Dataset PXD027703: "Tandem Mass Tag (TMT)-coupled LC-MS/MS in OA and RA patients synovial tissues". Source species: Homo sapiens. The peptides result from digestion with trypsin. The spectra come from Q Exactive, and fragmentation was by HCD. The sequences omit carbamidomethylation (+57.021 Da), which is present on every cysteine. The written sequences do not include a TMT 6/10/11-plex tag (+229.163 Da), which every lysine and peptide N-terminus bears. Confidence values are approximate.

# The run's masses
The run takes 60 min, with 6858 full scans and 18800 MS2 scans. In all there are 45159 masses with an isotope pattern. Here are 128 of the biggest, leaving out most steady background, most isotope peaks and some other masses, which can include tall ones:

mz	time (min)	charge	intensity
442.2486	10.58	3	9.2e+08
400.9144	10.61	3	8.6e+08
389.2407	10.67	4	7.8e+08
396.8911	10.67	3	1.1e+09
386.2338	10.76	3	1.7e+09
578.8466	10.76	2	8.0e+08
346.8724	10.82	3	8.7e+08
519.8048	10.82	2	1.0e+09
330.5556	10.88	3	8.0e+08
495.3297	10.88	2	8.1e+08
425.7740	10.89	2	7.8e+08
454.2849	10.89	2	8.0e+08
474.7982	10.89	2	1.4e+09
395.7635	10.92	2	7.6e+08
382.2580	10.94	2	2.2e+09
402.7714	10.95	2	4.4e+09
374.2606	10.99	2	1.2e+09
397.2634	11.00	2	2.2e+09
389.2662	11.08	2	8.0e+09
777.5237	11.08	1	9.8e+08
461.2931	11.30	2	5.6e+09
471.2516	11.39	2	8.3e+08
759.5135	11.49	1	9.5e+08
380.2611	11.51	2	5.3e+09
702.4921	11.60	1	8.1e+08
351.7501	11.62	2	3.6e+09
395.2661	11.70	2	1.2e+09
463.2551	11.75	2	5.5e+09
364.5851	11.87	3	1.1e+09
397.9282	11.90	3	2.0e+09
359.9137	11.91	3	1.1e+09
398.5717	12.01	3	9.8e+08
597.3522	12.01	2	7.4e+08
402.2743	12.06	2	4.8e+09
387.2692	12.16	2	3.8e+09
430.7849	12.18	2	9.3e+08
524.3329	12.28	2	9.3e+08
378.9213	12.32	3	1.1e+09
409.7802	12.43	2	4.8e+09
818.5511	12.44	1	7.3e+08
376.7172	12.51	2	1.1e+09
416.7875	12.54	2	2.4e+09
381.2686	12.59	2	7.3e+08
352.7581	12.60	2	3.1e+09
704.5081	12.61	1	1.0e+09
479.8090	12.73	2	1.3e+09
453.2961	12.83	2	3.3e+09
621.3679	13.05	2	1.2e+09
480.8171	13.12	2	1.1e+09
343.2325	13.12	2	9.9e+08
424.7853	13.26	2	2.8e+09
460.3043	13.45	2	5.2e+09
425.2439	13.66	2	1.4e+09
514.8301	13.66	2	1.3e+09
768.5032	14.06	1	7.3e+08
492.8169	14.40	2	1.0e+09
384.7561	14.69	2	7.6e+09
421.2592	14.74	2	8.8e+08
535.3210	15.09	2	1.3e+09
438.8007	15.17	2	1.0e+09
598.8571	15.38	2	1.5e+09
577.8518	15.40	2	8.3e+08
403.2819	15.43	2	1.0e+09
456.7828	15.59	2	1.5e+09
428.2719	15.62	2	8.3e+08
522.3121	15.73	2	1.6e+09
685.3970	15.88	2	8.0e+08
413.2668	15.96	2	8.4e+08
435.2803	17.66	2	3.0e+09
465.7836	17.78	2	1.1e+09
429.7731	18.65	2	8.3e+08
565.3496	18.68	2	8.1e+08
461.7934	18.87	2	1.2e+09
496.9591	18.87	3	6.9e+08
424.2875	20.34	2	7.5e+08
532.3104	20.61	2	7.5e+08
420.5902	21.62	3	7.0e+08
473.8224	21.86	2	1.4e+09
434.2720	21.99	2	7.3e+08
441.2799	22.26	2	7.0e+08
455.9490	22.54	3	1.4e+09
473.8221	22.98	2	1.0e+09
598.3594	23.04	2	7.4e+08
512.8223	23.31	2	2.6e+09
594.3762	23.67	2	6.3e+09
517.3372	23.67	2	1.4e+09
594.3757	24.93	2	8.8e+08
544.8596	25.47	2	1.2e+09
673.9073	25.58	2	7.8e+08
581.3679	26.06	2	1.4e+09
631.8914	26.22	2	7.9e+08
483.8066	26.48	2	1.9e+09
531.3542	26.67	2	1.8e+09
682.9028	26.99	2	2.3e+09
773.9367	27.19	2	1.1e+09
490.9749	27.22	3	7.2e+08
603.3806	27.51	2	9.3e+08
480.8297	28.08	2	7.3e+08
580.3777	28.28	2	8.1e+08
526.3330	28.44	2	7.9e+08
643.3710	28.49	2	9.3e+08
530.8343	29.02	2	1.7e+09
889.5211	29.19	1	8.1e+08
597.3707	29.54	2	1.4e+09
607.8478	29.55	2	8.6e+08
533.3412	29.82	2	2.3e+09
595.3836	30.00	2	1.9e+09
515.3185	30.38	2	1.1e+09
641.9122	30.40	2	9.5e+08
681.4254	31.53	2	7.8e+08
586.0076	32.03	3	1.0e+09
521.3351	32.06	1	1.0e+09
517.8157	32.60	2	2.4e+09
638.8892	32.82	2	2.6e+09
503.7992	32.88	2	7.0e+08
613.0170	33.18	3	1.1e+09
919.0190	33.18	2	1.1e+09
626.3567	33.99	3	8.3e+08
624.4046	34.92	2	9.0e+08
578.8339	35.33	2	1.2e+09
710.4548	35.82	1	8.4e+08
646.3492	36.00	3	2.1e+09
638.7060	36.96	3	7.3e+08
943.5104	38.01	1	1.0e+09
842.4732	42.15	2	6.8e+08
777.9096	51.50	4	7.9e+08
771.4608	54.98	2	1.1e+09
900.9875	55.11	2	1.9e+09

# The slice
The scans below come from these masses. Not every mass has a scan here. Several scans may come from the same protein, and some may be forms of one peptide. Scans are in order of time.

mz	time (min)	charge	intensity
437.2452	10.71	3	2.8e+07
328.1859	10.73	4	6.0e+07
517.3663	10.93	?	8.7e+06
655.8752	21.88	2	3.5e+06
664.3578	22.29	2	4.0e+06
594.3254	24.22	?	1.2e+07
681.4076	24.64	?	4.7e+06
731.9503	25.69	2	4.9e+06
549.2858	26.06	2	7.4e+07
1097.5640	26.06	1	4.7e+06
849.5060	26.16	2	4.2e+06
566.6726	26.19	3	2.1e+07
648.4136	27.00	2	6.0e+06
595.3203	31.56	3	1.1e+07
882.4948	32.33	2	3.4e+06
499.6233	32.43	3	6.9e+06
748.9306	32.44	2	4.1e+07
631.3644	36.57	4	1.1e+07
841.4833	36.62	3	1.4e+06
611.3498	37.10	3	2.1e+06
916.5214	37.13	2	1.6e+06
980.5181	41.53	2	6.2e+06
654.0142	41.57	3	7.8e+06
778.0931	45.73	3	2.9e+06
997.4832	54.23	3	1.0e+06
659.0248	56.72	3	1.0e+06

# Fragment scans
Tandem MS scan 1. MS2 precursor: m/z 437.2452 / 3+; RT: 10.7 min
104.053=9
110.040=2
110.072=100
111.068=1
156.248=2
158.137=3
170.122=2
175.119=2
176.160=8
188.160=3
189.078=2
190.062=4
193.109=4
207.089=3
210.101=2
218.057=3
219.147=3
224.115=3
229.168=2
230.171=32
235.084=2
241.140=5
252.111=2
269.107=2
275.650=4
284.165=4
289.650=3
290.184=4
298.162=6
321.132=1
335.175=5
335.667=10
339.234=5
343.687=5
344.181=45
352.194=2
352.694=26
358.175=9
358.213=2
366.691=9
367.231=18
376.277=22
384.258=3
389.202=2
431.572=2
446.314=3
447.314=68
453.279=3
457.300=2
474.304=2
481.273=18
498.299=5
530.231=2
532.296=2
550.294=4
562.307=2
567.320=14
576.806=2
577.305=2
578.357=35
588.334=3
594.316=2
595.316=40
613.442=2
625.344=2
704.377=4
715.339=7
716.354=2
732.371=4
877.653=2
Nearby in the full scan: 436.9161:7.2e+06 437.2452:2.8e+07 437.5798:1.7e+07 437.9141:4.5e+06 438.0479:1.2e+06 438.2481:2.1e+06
Annotation: 110.072: Imm-H, 447.314: y2, 595.316: b3, 578.357: y3, 230.171: intact tag, 376.277: y1, 367.231: b1, 481.273: b2, 567.320: a3, 358.175: b4-NH3 2+, 104.053: Imm-M, 366.691: b4 2+, 298.162: b3 2+, 241.140: b2 2+, 339.234: a1, 732.371: b4, 704.377: a4, 453.279: a2, 224.115: int NH-CO, 289.650: b3-NH3 2+, 358.213: y4 2+, 431.572: p-NH3 3+, 252.111: int NH, 577.305: b3-H2O, 269.107: int HM
Assignment: HNNHMAK
ID confidence: secure, 99%

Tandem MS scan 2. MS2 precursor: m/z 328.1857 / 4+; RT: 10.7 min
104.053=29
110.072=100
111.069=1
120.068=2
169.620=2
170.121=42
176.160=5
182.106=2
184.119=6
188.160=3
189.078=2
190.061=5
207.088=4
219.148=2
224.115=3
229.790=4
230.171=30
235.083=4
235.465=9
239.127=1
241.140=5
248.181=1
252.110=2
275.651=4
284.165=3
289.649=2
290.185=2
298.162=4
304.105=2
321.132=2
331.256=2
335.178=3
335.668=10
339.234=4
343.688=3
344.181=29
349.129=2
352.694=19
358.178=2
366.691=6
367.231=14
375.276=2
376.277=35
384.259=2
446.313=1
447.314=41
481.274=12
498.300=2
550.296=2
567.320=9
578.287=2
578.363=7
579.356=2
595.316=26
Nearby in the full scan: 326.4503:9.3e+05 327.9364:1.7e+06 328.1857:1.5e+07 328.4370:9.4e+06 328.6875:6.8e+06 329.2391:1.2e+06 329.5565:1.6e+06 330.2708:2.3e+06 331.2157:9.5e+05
The same neutral mass as scan 1, in a different charge state and at about the same time. Shared peaks include scan 1's b1, b2, b2 2+, b3, b3 2+, b4 2+, y1 and y2.
Annotation: 110.072: Imm-H, 447.314: y2, 376.277: y1, 230.171: intact tag, 104.053: Imm-M, 595.316: b3, 367.231: b1, 481.274: b2, 567.320: a3, 184.119: b1 2+, 366.691: b4 2+, 241.140: b2 2+, 339.234: a1, 298.162: b3 2+, 224.115: int NH-CO, 252.110: int NH, 358.178: b4-NH3 2+, 578.287: b3-NH3, 289.649: b3-NH3 2+
Assignment: HNNHMAK
ID confidence: secure, 99%

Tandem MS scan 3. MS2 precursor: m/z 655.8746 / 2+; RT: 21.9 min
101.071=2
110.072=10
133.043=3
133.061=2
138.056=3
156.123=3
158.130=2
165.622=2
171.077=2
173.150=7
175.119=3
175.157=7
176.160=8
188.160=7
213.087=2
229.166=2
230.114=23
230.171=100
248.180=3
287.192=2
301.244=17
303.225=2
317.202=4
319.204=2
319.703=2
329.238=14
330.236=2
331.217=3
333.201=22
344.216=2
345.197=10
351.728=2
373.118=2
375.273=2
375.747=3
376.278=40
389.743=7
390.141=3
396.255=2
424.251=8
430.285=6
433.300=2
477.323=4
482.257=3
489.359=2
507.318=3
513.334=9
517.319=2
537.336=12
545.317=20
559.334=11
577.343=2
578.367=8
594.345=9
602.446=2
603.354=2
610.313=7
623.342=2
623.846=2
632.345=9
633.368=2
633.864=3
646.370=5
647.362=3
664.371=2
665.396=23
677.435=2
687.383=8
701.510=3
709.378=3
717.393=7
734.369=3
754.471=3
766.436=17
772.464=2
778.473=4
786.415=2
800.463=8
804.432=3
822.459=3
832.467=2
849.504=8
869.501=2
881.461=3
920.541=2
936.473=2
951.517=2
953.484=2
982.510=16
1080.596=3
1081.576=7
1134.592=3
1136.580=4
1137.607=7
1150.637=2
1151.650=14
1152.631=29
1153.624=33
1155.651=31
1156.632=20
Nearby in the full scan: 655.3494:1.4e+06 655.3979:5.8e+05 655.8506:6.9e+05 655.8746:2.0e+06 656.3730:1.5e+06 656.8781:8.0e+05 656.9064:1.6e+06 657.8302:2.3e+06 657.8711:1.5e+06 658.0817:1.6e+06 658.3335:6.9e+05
Annotation: 230.171: intact tag, 376.278: y1, 665.396: y4, 333.201: y4 2+, 545.317: b3, 766.436: y5, 301.244: a1, 982.510: y7, 329.238: b1, 594.345: y3, 717.393: b5, 430.285: b2, 646.370: b4, 804.432: b6, 647.362: p-NH3 2+, 881.461: y6, 507.318: y2, 786.415: b6-H2O, 517.319: a3
Assignment: VTDTASMK
ID confidence: secure, 99%

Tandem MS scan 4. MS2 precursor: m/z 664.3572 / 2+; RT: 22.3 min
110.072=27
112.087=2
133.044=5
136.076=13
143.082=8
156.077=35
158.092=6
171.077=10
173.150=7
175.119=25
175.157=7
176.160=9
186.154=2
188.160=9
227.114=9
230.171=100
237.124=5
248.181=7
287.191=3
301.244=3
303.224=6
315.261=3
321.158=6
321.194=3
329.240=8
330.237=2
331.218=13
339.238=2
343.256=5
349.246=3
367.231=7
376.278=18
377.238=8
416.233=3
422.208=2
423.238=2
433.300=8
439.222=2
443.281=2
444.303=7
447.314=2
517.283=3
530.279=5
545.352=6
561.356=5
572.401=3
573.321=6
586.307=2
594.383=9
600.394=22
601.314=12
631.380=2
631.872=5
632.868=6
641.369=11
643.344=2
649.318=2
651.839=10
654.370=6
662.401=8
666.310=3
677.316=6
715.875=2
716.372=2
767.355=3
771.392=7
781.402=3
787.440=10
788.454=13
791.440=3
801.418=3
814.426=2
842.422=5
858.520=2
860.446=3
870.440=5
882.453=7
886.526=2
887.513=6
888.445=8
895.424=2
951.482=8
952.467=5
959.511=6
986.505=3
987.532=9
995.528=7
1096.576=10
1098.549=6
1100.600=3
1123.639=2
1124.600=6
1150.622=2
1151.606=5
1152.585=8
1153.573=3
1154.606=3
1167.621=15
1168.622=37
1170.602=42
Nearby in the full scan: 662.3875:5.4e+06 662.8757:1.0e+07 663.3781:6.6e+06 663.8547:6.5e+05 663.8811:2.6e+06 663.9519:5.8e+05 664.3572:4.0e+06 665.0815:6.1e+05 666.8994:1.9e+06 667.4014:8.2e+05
Annotation: 230.171: intact tag, 376.278: y1, 951.482: y7, 433.300: y2, 662.401: y5, 377.238: b1, 133.044: Imm-C(cam), 561.356: y4, 791.440: y6, 349.246: a1, 767.355: b4, 666.310: b3, 895.424: b6
Assignment: FCETGAGK
ID confidence: favoured, 80%

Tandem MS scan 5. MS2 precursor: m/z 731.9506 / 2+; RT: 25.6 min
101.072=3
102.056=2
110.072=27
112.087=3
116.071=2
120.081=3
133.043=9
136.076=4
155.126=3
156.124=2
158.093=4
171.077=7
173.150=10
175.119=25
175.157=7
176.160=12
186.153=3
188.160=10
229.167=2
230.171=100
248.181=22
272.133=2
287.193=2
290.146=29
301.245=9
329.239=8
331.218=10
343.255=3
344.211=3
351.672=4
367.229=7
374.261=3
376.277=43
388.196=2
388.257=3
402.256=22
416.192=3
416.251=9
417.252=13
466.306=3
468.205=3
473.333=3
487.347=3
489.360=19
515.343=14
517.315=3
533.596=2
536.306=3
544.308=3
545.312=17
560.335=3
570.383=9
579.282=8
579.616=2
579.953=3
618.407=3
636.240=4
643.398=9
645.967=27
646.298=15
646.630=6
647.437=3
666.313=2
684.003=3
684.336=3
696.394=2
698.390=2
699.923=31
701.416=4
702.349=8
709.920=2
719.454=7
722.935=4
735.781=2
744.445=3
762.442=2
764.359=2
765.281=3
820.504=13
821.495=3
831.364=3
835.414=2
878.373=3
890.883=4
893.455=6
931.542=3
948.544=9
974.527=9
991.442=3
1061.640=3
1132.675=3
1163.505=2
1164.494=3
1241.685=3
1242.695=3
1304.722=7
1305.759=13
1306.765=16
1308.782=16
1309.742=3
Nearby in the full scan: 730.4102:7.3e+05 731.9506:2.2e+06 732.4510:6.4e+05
Annotation: 230.171: intact tag, 376.277: y1, 402.256: b2, 489.360: y2, 515.343: b3, 820.504: y5, 331.218: b1, 643.398: b4, 948.544: y6, 974.527: b7, 719.454: y4, 722.935: p-H2O 2+, 618.407: y3, 487.347: a3, 744.445: b5, 374.261: a2, 101.072: Imm-Q, 1061.640: y7, 931.542: y6-NH3, 1132.675: y8, 102.056: Imm-E
Assignment: TAIQTTEIK
ID confidence: secure, 99%

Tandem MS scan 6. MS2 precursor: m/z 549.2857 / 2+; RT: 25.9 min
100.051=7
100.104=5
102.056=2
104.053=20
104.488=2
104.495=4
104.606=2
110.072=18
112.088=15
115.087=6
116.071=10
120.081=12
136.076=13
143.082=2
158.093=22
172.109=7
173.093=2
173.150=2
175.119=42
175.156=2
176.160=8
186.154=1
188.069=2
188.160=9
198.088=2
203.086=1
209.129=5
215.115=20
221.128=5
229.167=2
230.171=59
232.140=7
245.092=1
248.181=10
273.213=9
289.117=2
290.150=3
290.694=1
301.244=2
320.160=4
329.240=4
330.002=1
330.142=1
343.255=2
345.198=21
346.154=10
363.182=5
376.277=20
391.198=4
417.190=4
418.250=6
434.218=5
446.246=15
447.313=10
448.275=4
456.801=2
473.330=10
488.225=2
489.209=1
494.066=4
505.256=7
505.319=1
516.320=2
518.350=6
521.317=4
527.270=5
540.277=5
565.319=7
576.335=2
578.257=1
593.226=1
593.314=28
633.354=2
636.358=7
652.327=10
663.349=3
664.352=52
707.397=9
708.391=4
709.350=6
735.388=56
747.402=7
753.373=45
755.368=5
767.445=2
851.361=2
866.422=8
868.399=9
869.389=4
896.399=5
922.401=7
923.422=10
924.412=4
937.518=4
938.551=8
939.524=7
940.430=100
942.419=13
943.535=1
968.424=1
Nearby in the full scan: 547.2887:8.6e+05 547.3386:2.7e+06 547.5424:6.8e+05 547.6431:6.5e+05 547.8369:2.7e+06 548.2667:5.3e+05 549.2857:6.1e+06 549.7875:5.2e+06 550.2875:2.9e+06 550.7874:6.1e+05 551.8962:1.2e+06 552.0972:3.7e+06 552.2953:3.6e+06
Annotation: 230.171: intact tag, 735.388: b5, 664.352: b4, 753.373: y7, 175.119: y1, 593.314: b3, 158.093: y1-NH3, 345.198: b1, 215.115: y2-NH3, 104.053: Imm-M, 446.246: b2, 112.088: Imm-R-NH3, 120.081: Imm-F, 652.327: y6, 346.154: y3-NH3, 707.397: a5, 866.422: b6, 565.319: a3, 232.140: y2, 636.358: a4, 505.256: y5, 115.087: int AA-CO, 418.250: a2, 540.277: p-H2O 2+, 434.218: y4, 363.182: y3, 417.190: y4-NH3, 320.160: int TFA, 391.198: int TFAA, 290.150: int FAA, 143.082: int AA, 488.225: y5-NH3, 203.086: int AM
Assignment: DTFAAMGR
ID confidence: secure, 99%

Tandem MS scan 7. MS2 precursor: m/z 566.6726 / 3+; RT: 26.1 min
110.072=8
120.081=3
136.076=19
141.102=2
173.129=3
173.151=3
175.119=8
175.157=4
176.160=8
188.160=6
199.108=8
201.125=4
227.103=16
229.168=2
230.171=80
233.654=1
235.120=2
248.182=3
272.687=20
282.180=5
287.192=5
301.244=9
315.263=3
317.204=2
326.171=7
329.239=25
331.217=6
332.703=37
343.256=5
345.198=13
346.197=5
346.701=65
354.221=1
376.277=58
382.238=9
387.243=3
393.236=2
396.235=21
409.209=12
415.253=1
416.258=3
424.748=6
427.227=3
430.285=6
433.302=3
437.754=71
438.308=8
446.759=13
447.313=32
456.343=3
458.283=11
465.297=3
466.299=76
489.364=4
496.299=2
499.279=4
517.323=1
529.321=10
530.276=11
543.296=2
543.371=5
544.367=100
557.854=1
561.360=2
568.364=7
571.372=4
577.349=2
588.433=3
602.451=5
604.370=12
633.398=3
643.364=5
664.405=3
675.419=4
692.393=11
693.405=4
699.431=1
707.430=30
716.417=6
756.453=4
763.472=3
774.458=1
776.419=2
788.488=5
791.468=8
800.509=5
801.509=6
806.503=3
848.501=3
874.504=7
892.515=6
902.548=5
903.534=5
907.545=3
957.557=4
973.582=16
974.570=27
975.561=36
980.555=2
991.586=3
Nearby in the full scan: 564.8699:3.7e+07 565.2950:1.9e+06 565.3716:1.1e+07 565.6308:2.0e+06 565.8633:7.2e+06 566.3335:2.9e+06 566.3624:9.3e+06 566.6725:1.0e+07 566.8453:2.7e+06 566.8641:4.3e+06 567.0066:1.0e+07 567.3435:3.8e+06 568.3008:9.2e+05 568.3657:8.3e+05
Annotation: 544.367: y3, 230.171: intact tag, 466.299: b2, 437.754: b6-H2O 2+, 346.701: b4 2+, 376.277: y1, 447.313: y2, 707.430: y4, 329.239: b1, 396.235: b5 2+, 272.687: y3 2+, 136.076: Imm-Y, 227.103: int PQ[Deamidated], 446.759: b6 2+, 692.393: b4, 301.244: a1, 110.072: Imm-H, 199.108: int PQ[Deamidated]-CO, 438.308: a2, 791.468: b5, 326.171: int PQ[Deamidated]V, 874.504: b6-H2O, 430.285: y2-NH3, 892.515: b6, 282.180: b3 2+, 201.125: int VT, 806.503: y5, 991.586: b7, 173.129: int VT-CO, 907.545: y6, 763.472: a5, 664.405: a4, 496.299: b7 2+, 235.120: int HP, 233.654: b2 2+, 354.221: y4 2+
Assignment: VHPQ[Deamidated]VTVYPAK
ID confidence: secure, 99%

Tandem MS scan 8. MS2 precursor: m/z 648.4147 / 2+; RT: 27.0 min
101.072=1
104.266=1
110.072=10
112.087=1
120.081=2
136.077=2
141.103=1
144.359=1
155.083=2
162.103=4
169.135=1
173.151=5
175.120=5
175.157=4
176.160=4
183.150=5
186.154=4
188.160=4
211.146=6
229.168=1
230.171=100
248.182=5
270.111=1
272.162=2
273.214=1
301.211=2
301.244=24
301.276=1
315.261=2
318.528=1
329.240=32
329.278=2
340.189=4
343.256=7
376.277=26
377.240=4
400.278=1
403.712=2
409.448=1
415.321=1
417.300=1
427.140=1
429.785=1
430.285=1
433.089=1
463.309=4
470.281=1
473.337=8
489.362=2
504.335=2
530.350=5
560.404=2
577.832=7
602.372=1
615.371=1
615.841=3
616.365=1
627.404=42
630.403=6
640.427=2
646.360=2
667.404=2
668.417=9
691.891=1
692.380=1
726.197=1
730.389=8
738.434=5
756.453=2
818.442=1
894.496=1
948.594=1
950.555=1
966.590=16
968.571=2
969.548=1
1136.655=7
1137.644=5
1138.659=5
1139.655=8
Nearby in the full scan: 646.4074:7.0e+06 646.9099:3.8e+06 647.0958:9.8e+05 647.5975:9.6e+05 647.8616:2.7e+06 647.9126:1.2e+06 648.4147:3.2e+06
Annotation: 230.171: intact tag, 627.404: y4, 329.240: b1, 376.277: y1, 301.244: a1, 966.590: y7, 668.417: b4, 473.337: y2, 738.434: y5-H2O, 530.350: y3, 340.189: int PLE, 756.453: y5, 640.427: a4
Assignment: VPLEPGPK as its M+1 isotope
ID confidence: secure, 99%

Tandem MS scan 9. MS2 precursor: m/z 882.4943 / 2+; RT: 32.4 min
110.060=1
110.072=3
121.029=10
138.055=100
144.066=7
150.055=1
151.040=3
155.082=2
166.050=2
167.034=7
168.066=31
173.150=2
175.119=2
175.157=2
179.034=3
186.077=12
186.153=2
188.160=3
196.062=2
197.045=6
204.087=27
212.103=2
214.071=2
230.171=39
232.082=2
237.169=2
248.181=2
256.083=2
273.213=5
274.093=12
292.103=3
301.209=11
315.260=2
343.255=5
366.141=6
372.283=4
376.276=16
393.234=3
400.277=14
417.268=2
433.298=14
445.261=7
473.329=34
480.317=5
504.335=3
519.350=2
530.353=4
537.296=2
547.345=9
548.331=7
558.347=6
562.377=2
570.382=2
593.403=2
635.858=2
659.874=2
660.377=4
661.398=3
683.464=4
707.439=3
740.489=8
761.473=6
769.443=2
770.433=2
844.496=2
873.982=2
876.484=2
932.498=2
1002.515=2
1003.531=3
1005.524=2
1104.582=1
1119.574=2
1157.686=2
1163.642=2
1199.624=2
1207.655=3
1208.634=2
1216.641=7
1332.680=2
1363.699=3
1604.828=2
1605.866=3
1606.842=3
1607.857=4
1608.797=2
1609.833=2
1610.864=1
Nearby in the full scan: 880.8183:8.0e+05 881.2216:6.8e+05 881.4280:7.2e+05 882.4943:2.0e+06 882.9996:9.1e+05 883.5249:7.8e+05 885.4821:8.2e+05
Annotation: none made
Assignment: none found

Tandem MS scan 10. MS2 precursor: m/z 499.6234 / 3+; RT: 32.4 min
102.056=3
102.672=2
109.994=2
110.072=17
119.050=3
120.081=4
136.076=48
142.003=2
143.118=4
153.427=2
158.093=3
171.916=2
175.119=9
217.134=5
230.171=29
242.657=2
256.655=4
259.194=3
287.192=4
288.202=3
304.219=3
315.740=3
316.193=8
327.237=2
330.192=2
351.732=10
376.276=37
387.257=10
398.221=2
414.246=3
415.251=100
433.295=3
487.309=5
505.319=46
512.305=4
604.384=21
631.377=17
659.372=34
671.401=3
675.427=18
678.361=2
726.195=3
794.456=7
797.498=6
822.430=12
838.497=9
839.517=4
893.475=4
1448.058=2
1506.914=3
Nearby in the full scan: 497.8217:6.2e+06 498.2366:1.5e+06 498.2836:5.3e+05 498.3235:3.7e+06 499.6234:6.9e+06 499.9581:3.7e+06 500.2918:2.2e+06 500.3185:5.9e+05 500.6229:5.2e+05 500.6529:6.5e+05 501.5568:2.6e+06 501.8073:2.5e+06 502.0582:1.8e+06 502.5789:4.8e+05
Annotation: 415.251: b2, 136.076: Imm-Y, 505.319: y2, 376.276: y1, 659.372: b4, 230.171: intact tag, 604.384: y3, 675.427: y4, 631.377: a4, 822.430: b5, 387.257: a2, 838.497: y5, 487.309: y2-H2O, 120.081: Imm-F, 287.192: b1, 893.475: b6, 512.305: b3, 102.056: Imm-E, 259.194: a1, 398.221: b2-NH3
Assignment: GQPFYAVEK
ID confidence: secure, 99%

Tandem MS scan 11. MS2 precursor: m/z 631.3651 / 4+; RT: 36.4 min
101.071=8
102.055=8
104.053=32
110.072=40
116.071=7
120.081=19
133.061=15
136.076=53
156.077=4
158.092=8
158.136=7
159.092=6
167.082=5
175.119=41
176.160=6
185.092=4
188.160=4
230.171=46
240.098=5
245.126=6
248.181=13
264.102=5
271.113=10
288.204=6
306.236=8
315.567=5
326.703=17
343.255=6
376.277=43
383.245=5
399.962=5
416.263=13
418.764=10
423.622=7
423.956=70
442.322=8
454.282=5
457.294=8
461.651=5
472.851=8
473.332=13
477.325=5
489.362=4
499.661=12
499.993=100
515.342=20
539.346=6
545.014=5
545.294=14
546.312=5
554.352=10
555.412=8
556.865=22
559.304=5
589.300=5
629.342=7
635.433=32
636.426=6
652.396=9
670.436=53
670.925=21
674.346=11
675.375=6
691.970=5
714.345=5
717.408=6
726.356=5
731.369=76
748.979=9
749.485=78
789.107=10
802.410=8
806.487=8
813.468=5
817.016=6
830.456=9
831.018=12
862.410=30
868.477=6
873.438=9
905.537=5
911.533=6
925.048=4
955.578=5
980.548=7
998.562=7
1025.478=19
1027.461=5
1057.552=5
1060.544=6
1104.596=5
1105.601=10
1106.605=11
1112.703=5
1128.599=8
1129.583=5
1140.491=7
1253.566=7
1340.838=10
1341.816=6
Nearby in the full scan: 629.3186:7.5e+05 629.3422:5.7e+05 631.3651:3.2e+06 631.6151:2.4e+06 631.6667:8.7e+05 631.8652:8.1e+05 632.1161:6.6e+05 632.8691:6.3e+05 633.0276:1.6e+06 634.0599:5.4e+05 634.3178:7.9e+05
Annotation: 499.993: b7 3+, 749.485: b7 2+, 731.369: y6, 423.956: b5 3+, 136.076: Imm-Y, 230.171: intact tag, 175.119: y1, 635.433: b5 2+, 104.053: Imm-M, 862.410: y7, 1025.478: y8, 416.263: y3, 831.018: b8 2+, 674.346: y5, 554.352: b8 3+, 472.851: b2 2+, 101.071: Imm-Q, 158.092: y1-NH3, 102.055: Imm-E, 1140.491: y9, 288.204: y2, 315.567: b2 3+, 714.345: y6-NH3, 461.651: b6 3+, 691.970: b6 2+, 925.048: b10 2+
Assignment: KKPLDIDYMGEEQLR
ID confidence: secure, 99%

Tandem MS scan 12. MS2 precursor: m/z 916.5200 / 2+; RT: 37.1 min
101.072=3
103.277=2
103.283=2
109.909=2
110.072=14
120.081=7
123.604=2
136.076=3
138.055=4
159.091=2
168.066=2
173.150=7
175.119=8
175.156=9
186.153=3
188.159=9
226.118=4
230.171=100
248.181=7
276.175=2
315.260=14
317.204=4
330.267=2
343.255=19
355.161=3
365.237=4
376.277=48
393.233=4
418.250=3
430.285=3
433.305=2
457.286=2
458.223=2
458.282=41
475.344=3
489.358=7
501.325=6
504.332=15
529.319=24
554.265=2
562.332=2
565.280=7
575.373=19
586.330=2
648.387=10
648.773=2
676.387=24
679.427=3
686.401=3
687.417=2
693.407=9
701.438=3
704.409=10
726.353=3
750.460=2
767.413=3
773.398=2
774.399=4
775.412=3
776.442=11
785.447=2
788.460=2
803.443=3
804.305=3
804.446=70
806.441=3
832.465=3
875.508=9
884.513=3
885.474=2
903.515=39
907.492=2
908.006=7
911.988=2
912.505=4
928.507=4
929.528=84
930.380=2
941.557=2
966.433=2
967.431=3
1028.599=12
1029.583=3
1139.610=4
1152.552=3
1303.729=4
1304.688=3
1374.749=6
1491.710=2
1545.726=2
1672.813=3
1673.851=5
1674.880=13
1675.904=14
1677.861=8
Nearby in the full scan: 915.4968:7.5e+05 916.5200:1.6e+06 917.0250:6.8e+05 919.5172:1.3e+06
Annotation: 230.171: intact tag, 929.528: y6, 804.446: b5, 376.277: y1, 458.282: b2, 903.515: b6, 676.387: b4, 529.319: b3, 343.255: b1, 575.373: y3, 504.332: y2, 315.260: a1, 1028.599: y7, 704.409: y4, 908.006: p-NH3 2+, 120.081: Imm-F, 501.325: a3, 1374.749: y10, 912.505: y6-NH3, 226.118: int PQ, 1303.729: y9, 355.161: int PQE, 686.401: y4-H2O, 101.072: Imm-Q, 430.285: a2
Assignment: IDAFQVPQEAQK
ID confidence: secure, 99%

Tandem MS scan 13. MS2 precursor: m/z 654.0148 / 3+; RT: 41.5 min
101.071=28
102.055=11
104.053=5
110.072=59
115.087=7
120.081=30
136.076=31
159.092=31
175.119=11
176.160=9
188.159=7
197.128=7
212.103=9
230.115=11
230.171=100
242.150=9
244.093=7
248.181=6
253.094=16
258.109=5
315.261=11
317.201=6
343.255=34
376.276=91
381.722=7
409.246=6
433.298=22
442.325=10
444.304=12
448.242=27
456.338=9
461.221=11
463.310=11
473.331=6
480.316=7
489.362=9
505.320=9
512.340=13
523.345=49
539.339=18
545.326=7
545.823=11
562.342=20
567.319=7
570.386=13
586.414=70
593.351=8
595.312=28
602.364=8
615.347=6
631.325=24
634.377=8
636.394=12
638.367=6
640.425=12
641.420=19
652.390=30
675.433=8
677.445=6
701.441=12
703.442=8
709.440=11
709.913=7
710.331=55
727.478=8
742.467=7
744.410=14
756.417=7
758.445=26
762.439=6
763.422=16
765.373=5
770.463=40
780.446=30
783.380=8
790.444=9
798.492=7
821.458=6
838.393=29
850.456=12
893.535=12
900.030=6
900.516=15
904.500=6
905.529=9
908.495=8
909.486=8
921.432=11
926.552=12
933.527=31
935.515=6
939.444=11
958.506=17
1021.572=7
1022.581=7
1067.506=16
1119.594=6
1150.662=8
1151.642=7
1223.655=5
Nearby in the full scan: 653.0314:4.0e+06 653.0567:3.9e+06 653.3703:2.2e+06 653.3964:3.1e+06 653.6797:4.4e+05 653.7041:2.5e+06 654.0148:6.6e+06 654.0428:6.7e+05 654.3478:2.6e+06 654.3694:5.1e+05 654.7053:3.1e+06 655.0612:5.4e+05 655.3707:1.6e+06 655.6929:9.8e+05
Annotation: 230.171: intact tag, 376.276: y1, 710.331: b4, 523.345: y2, 652.390: y3, 120.081: Imm-F, 780.446: y4, 838.393: b5, 595.312: b3, 101.071: Imm-Q, 448.242: b2, 763.422: y4-NH3, 1067.506: b7, 893.535: y5, 939.444: b6, 102.055: Imm-E, 921.432: b6-H2O, 634.377: y3-H2O, 381.722: y4-H2O 2+, 567.319: a3, 317.201: b1, 762.439: y4-H2O, 104.053: Imm-M
Assignment: SMFDQTQIQEFK
ID confidence: secure, 99%

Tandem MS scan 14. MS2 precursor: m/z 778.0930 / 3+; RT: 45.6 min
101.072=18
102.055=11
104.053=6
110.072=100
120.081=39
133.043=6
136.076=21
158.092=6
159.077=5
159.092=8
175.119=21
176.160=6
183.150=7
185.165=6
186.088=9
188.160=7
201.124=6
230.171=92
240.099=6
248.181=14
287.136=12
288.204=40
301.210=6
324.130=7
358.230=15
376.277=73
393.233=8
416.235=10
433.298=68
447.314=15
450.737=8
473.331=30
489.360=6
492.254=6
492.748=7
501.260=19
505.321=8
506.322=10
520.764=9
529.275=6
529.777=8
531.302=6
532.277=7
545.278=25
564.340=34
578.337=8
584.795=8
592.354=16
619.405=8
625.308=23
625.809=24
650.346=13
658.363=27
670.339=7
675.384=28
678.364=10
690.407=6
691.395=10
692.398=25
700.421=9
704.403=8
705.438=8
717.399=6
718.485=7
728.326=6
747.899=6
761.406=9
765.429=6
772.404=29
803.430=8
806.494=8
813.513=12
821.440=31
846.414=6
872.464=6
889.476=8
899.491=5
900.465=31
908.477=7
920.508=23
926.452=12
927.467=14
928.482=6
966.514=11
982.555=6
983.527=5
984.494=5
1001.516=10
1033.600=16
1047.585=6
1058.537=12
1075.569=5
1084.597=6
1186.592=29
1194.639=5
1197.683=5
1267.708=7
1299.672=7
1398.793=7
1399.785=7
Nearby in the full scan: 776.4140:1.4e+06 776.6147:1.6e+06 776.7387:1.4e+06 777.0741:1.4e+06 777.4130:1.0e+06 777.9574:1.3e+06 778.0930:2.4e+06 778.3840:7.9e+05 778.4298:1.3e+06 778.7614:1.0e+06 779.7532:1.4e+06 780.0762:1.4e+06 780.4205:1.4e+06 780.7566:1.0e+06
Annotation: 230.171: intact tag, 376.277: y1, 433.298: y2, 564.340: y3, 900.465: b6, 821.440: y5, 1186.592: b9, 772.404: b5, 658.363: b4, 692.398: y4, 545.278: b3, 920.508: y6, 101.072: Imm-Q, 1033.600: y7, 1058.537: b8, 287.136: int QTG, 102.055: Imm-E, 1001.516: b7, 416.235: b2, 803.430: y5-H2O, 1299.672: b10, 104.053: Imm-M, 301.210: b1, 872.464: a6, 984.494: b7-NH3
Assignment: ADELNQTGQILVEQMGK
ID confidence: secure, 99%

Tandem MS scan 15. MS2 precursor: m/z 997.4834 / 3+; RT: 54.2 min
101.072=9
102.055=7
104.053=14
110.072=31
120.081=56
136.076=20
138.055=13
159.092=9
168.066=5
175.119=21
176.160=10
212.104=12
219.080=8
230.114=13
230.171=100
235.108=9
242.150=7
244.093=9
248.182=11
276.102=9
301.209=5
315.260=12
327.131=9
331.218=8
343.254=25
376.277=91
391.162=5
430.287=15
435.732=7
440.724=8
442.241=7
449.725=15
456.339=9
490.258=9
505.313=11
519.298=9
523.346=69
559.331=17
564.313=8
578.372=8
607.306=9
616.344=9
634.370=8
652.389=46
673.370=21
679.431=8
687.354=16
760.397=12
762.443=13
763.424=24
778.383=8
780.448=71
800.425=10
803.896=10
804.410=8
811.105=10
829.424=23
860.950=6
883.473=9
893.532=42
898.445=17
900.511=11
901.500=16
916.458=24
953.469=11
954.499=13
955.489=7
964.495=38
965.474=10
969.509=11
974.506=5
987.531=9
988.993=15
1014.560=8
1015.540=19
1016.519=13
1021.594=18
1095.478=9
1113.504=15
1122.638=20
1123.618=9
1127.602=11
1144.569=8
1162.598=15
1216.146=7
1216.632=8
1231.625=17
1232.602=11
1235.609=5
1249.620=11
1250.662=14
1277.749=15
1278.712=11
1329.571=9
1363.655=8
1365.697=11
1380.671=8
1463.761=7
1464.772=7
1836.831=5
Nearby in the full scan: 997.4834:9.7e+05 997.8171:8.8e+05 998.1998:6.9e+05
Against scan 13, this peptide measures about 1030.41 Da heavier. Shared peaks include scan 13's y1, y2, y3, y4 and y5.
Annotation: 230.171: intact tag, 376.277: y1, 780.448: y4, 523.346: y2, 120.081: Imm-F, 652.389: y3, 893.532: y5, 916.458: b8-H3PO4, 763.424: y4-NH3, 829.424: b7-H3PO4, 673.370: b5, 1122.638: y7, 1015.540: b9-H3PO4, 1021.594: y6, 559.331: b3, 1162.598: b10-H3PO4, 430.287: b2, 1113.504: b9, 988.993: y14 2+, 104.053: Imm-M, 230.114: int QT, 762.443: y4-H2O, 760.397: b6, 212.104: int QT-H2O, 1249.620: b11-H3PO4, 101.072: Imm-Q, 244.093: int DQ, 235.108: int FS, 616.344: b4, 331.218: b1, 1380.671: b12-H3PO4, 219.080: int SM, 634.370: y3-H2O, 102.055: Imm-E, 242.150: int QI, 391.162: int FDQ
Assignment: TVEGGSS[Phospho]SVFSMFDQTQIQEFK
ID confidence: favoured, 75%
Alternatives: TVEGGS[Phospho]SSVFSMFDQTQIQEFK - outside chance, 10%; TVEGGSSS[Phospho]VFSMFDQTQIQEFK - outside chance, 10%
Same sequence; the site is what is uncertain.

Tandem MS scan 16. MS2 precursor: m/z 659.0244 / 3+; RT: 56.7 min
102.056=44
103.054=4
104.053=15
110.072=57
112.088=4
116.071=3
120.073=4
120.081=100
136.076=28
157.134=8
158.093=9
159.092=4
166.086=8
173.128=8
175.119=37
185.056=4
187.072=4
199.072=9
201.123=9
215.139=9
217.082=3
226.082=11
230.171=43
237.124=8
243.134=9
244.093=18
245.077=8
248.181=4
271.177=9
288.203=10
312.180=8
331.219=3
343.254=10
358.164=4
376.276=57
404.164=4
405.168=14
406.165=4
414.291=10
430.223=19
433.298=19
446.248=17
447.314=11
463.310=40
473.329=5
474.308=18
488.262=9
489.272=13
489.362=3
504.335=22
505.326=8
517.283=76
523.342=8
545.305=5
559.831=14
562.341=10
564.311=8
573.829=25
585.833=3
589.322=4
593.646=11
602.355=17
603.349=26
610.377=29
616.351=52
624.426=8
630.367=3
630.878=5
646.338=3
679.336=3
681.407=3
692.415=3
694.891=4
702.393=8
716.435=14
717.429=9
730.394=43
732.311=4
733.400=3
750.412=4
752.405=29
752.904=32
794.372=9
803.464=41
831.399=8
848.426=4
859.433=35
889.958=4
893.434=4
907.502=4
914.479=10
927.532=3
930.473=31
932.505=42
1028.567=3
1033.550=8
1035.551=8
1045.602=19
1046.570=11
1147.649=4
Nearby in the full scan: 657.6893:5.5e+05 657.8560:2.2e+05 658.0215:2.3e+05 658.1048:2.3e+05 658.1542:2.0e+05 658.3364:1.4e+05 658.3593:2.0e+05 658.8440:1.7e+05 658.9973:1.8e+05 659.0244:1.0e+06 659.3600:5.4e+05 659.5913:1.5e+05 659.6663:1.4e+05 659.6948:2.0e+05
Annotation: 517.283: b3, 616.351: b4, 102.056: Imm-E, 730.394: b5, 230.171: intact tag, 932.505: y8, 803.464: y7, 175.119: y1, 859.433: b6, 930.473: b7, 603.349: y5, 1045.602: y9, 474.308: y4, 446.248: b2, 716.435: y6, 288.203: y2, 271.177: y2-NH3, 158.093: y1-NH3, 112.088: Imm-R-NH3, 331.219: b1, 1028.567: y9-NH3
Assignment: TDAVNEALESLESVLR
ID confidence: secure, 99%

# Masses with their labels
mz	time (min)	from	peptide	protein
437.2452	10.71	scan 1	HNNHMAK	CKM (or a close relative)
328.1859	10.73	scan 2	HNNHMAK	CKM (or a close relative)
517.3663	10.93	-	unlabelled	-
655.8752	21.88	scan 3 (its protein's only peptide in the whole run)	VTDTASMK	PLBD1 (rests on one peptide)
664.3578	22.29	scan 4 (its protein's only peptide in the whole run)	FCETGAGK (uncertain)	TUBA4A, if the peptide is right (rests on one peptide)
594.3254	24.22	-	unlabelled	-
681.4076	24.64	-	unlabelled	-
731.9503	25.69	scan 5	TAIQTTEIK	UTRN
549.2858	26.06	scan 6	DTFAAMGR	MYL11
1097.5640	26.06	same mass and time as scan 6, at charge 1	DTFAAMGR	MYL11
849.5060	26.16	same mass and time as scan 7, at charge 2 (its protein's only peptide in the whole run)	VHPQ[Deamidated]VTVYPAK	HLA-DRB3 (rests on one peptide)
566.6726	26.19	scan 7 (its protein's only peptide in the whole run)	VHPQ[Deamidated]VTVYPAK	HLA-DRB3 (rests on one peptide)
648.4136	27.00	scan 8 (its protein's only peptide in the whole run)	VPLEPGPK as its M+1 isotope	VASN (rests on one peptide)
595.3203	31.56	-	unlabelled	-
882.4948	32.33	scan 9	unlabelled	-
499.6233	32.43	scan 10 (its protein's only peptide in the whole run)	GQPFYAVEK	LPP (rests on one peptide)
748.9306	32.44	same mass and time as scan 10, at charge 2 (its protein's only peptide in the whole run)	GQPFYAVEK	LPP (rests on one peptide)
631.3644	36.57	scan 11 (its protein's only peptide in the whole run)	KKPLDIDYMGEEQLR	TNNT1 (rests on one peptide)
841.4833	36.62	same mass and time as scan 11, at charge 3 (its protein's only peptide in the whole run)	KKPLDIDYMGEEQLR	TNNT1 (rests on one peptide)
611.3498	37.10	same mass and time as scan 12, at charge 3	IDAFQVPQEAQK	UTRN
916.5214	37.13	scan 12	IDAFQVPQEAQK	UTRN
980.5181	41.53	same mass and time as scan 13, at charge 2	SMFDQTQIQEFK	MYL11
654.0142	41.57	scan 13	SMFDQTQIQEFK	MYL11
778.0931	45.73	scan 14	ADELNQTGQILVEQMGK	UTRN
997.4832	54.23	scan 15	TVEGGSS[Phospho]SVFSMFDQTQIQEFK (site uncertain)	MYL11
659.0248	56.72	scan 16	TDAVNEALESLESVLR	UTRN

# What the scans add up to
- Scans 5, 12, 14 and 16: 4 peptides of Utrophin (UTRN, P46939). These scans cover residues 708-716, 745-761, 1266-1281 and 1368-1379 of its 3433 residues.
- Scans 6, 13 and 15: 3 peptides of Myosin regulatory light chain 11 (MYL11, Q96A32). These scans cover residues 10-31 and 52-59 of its 169 residues.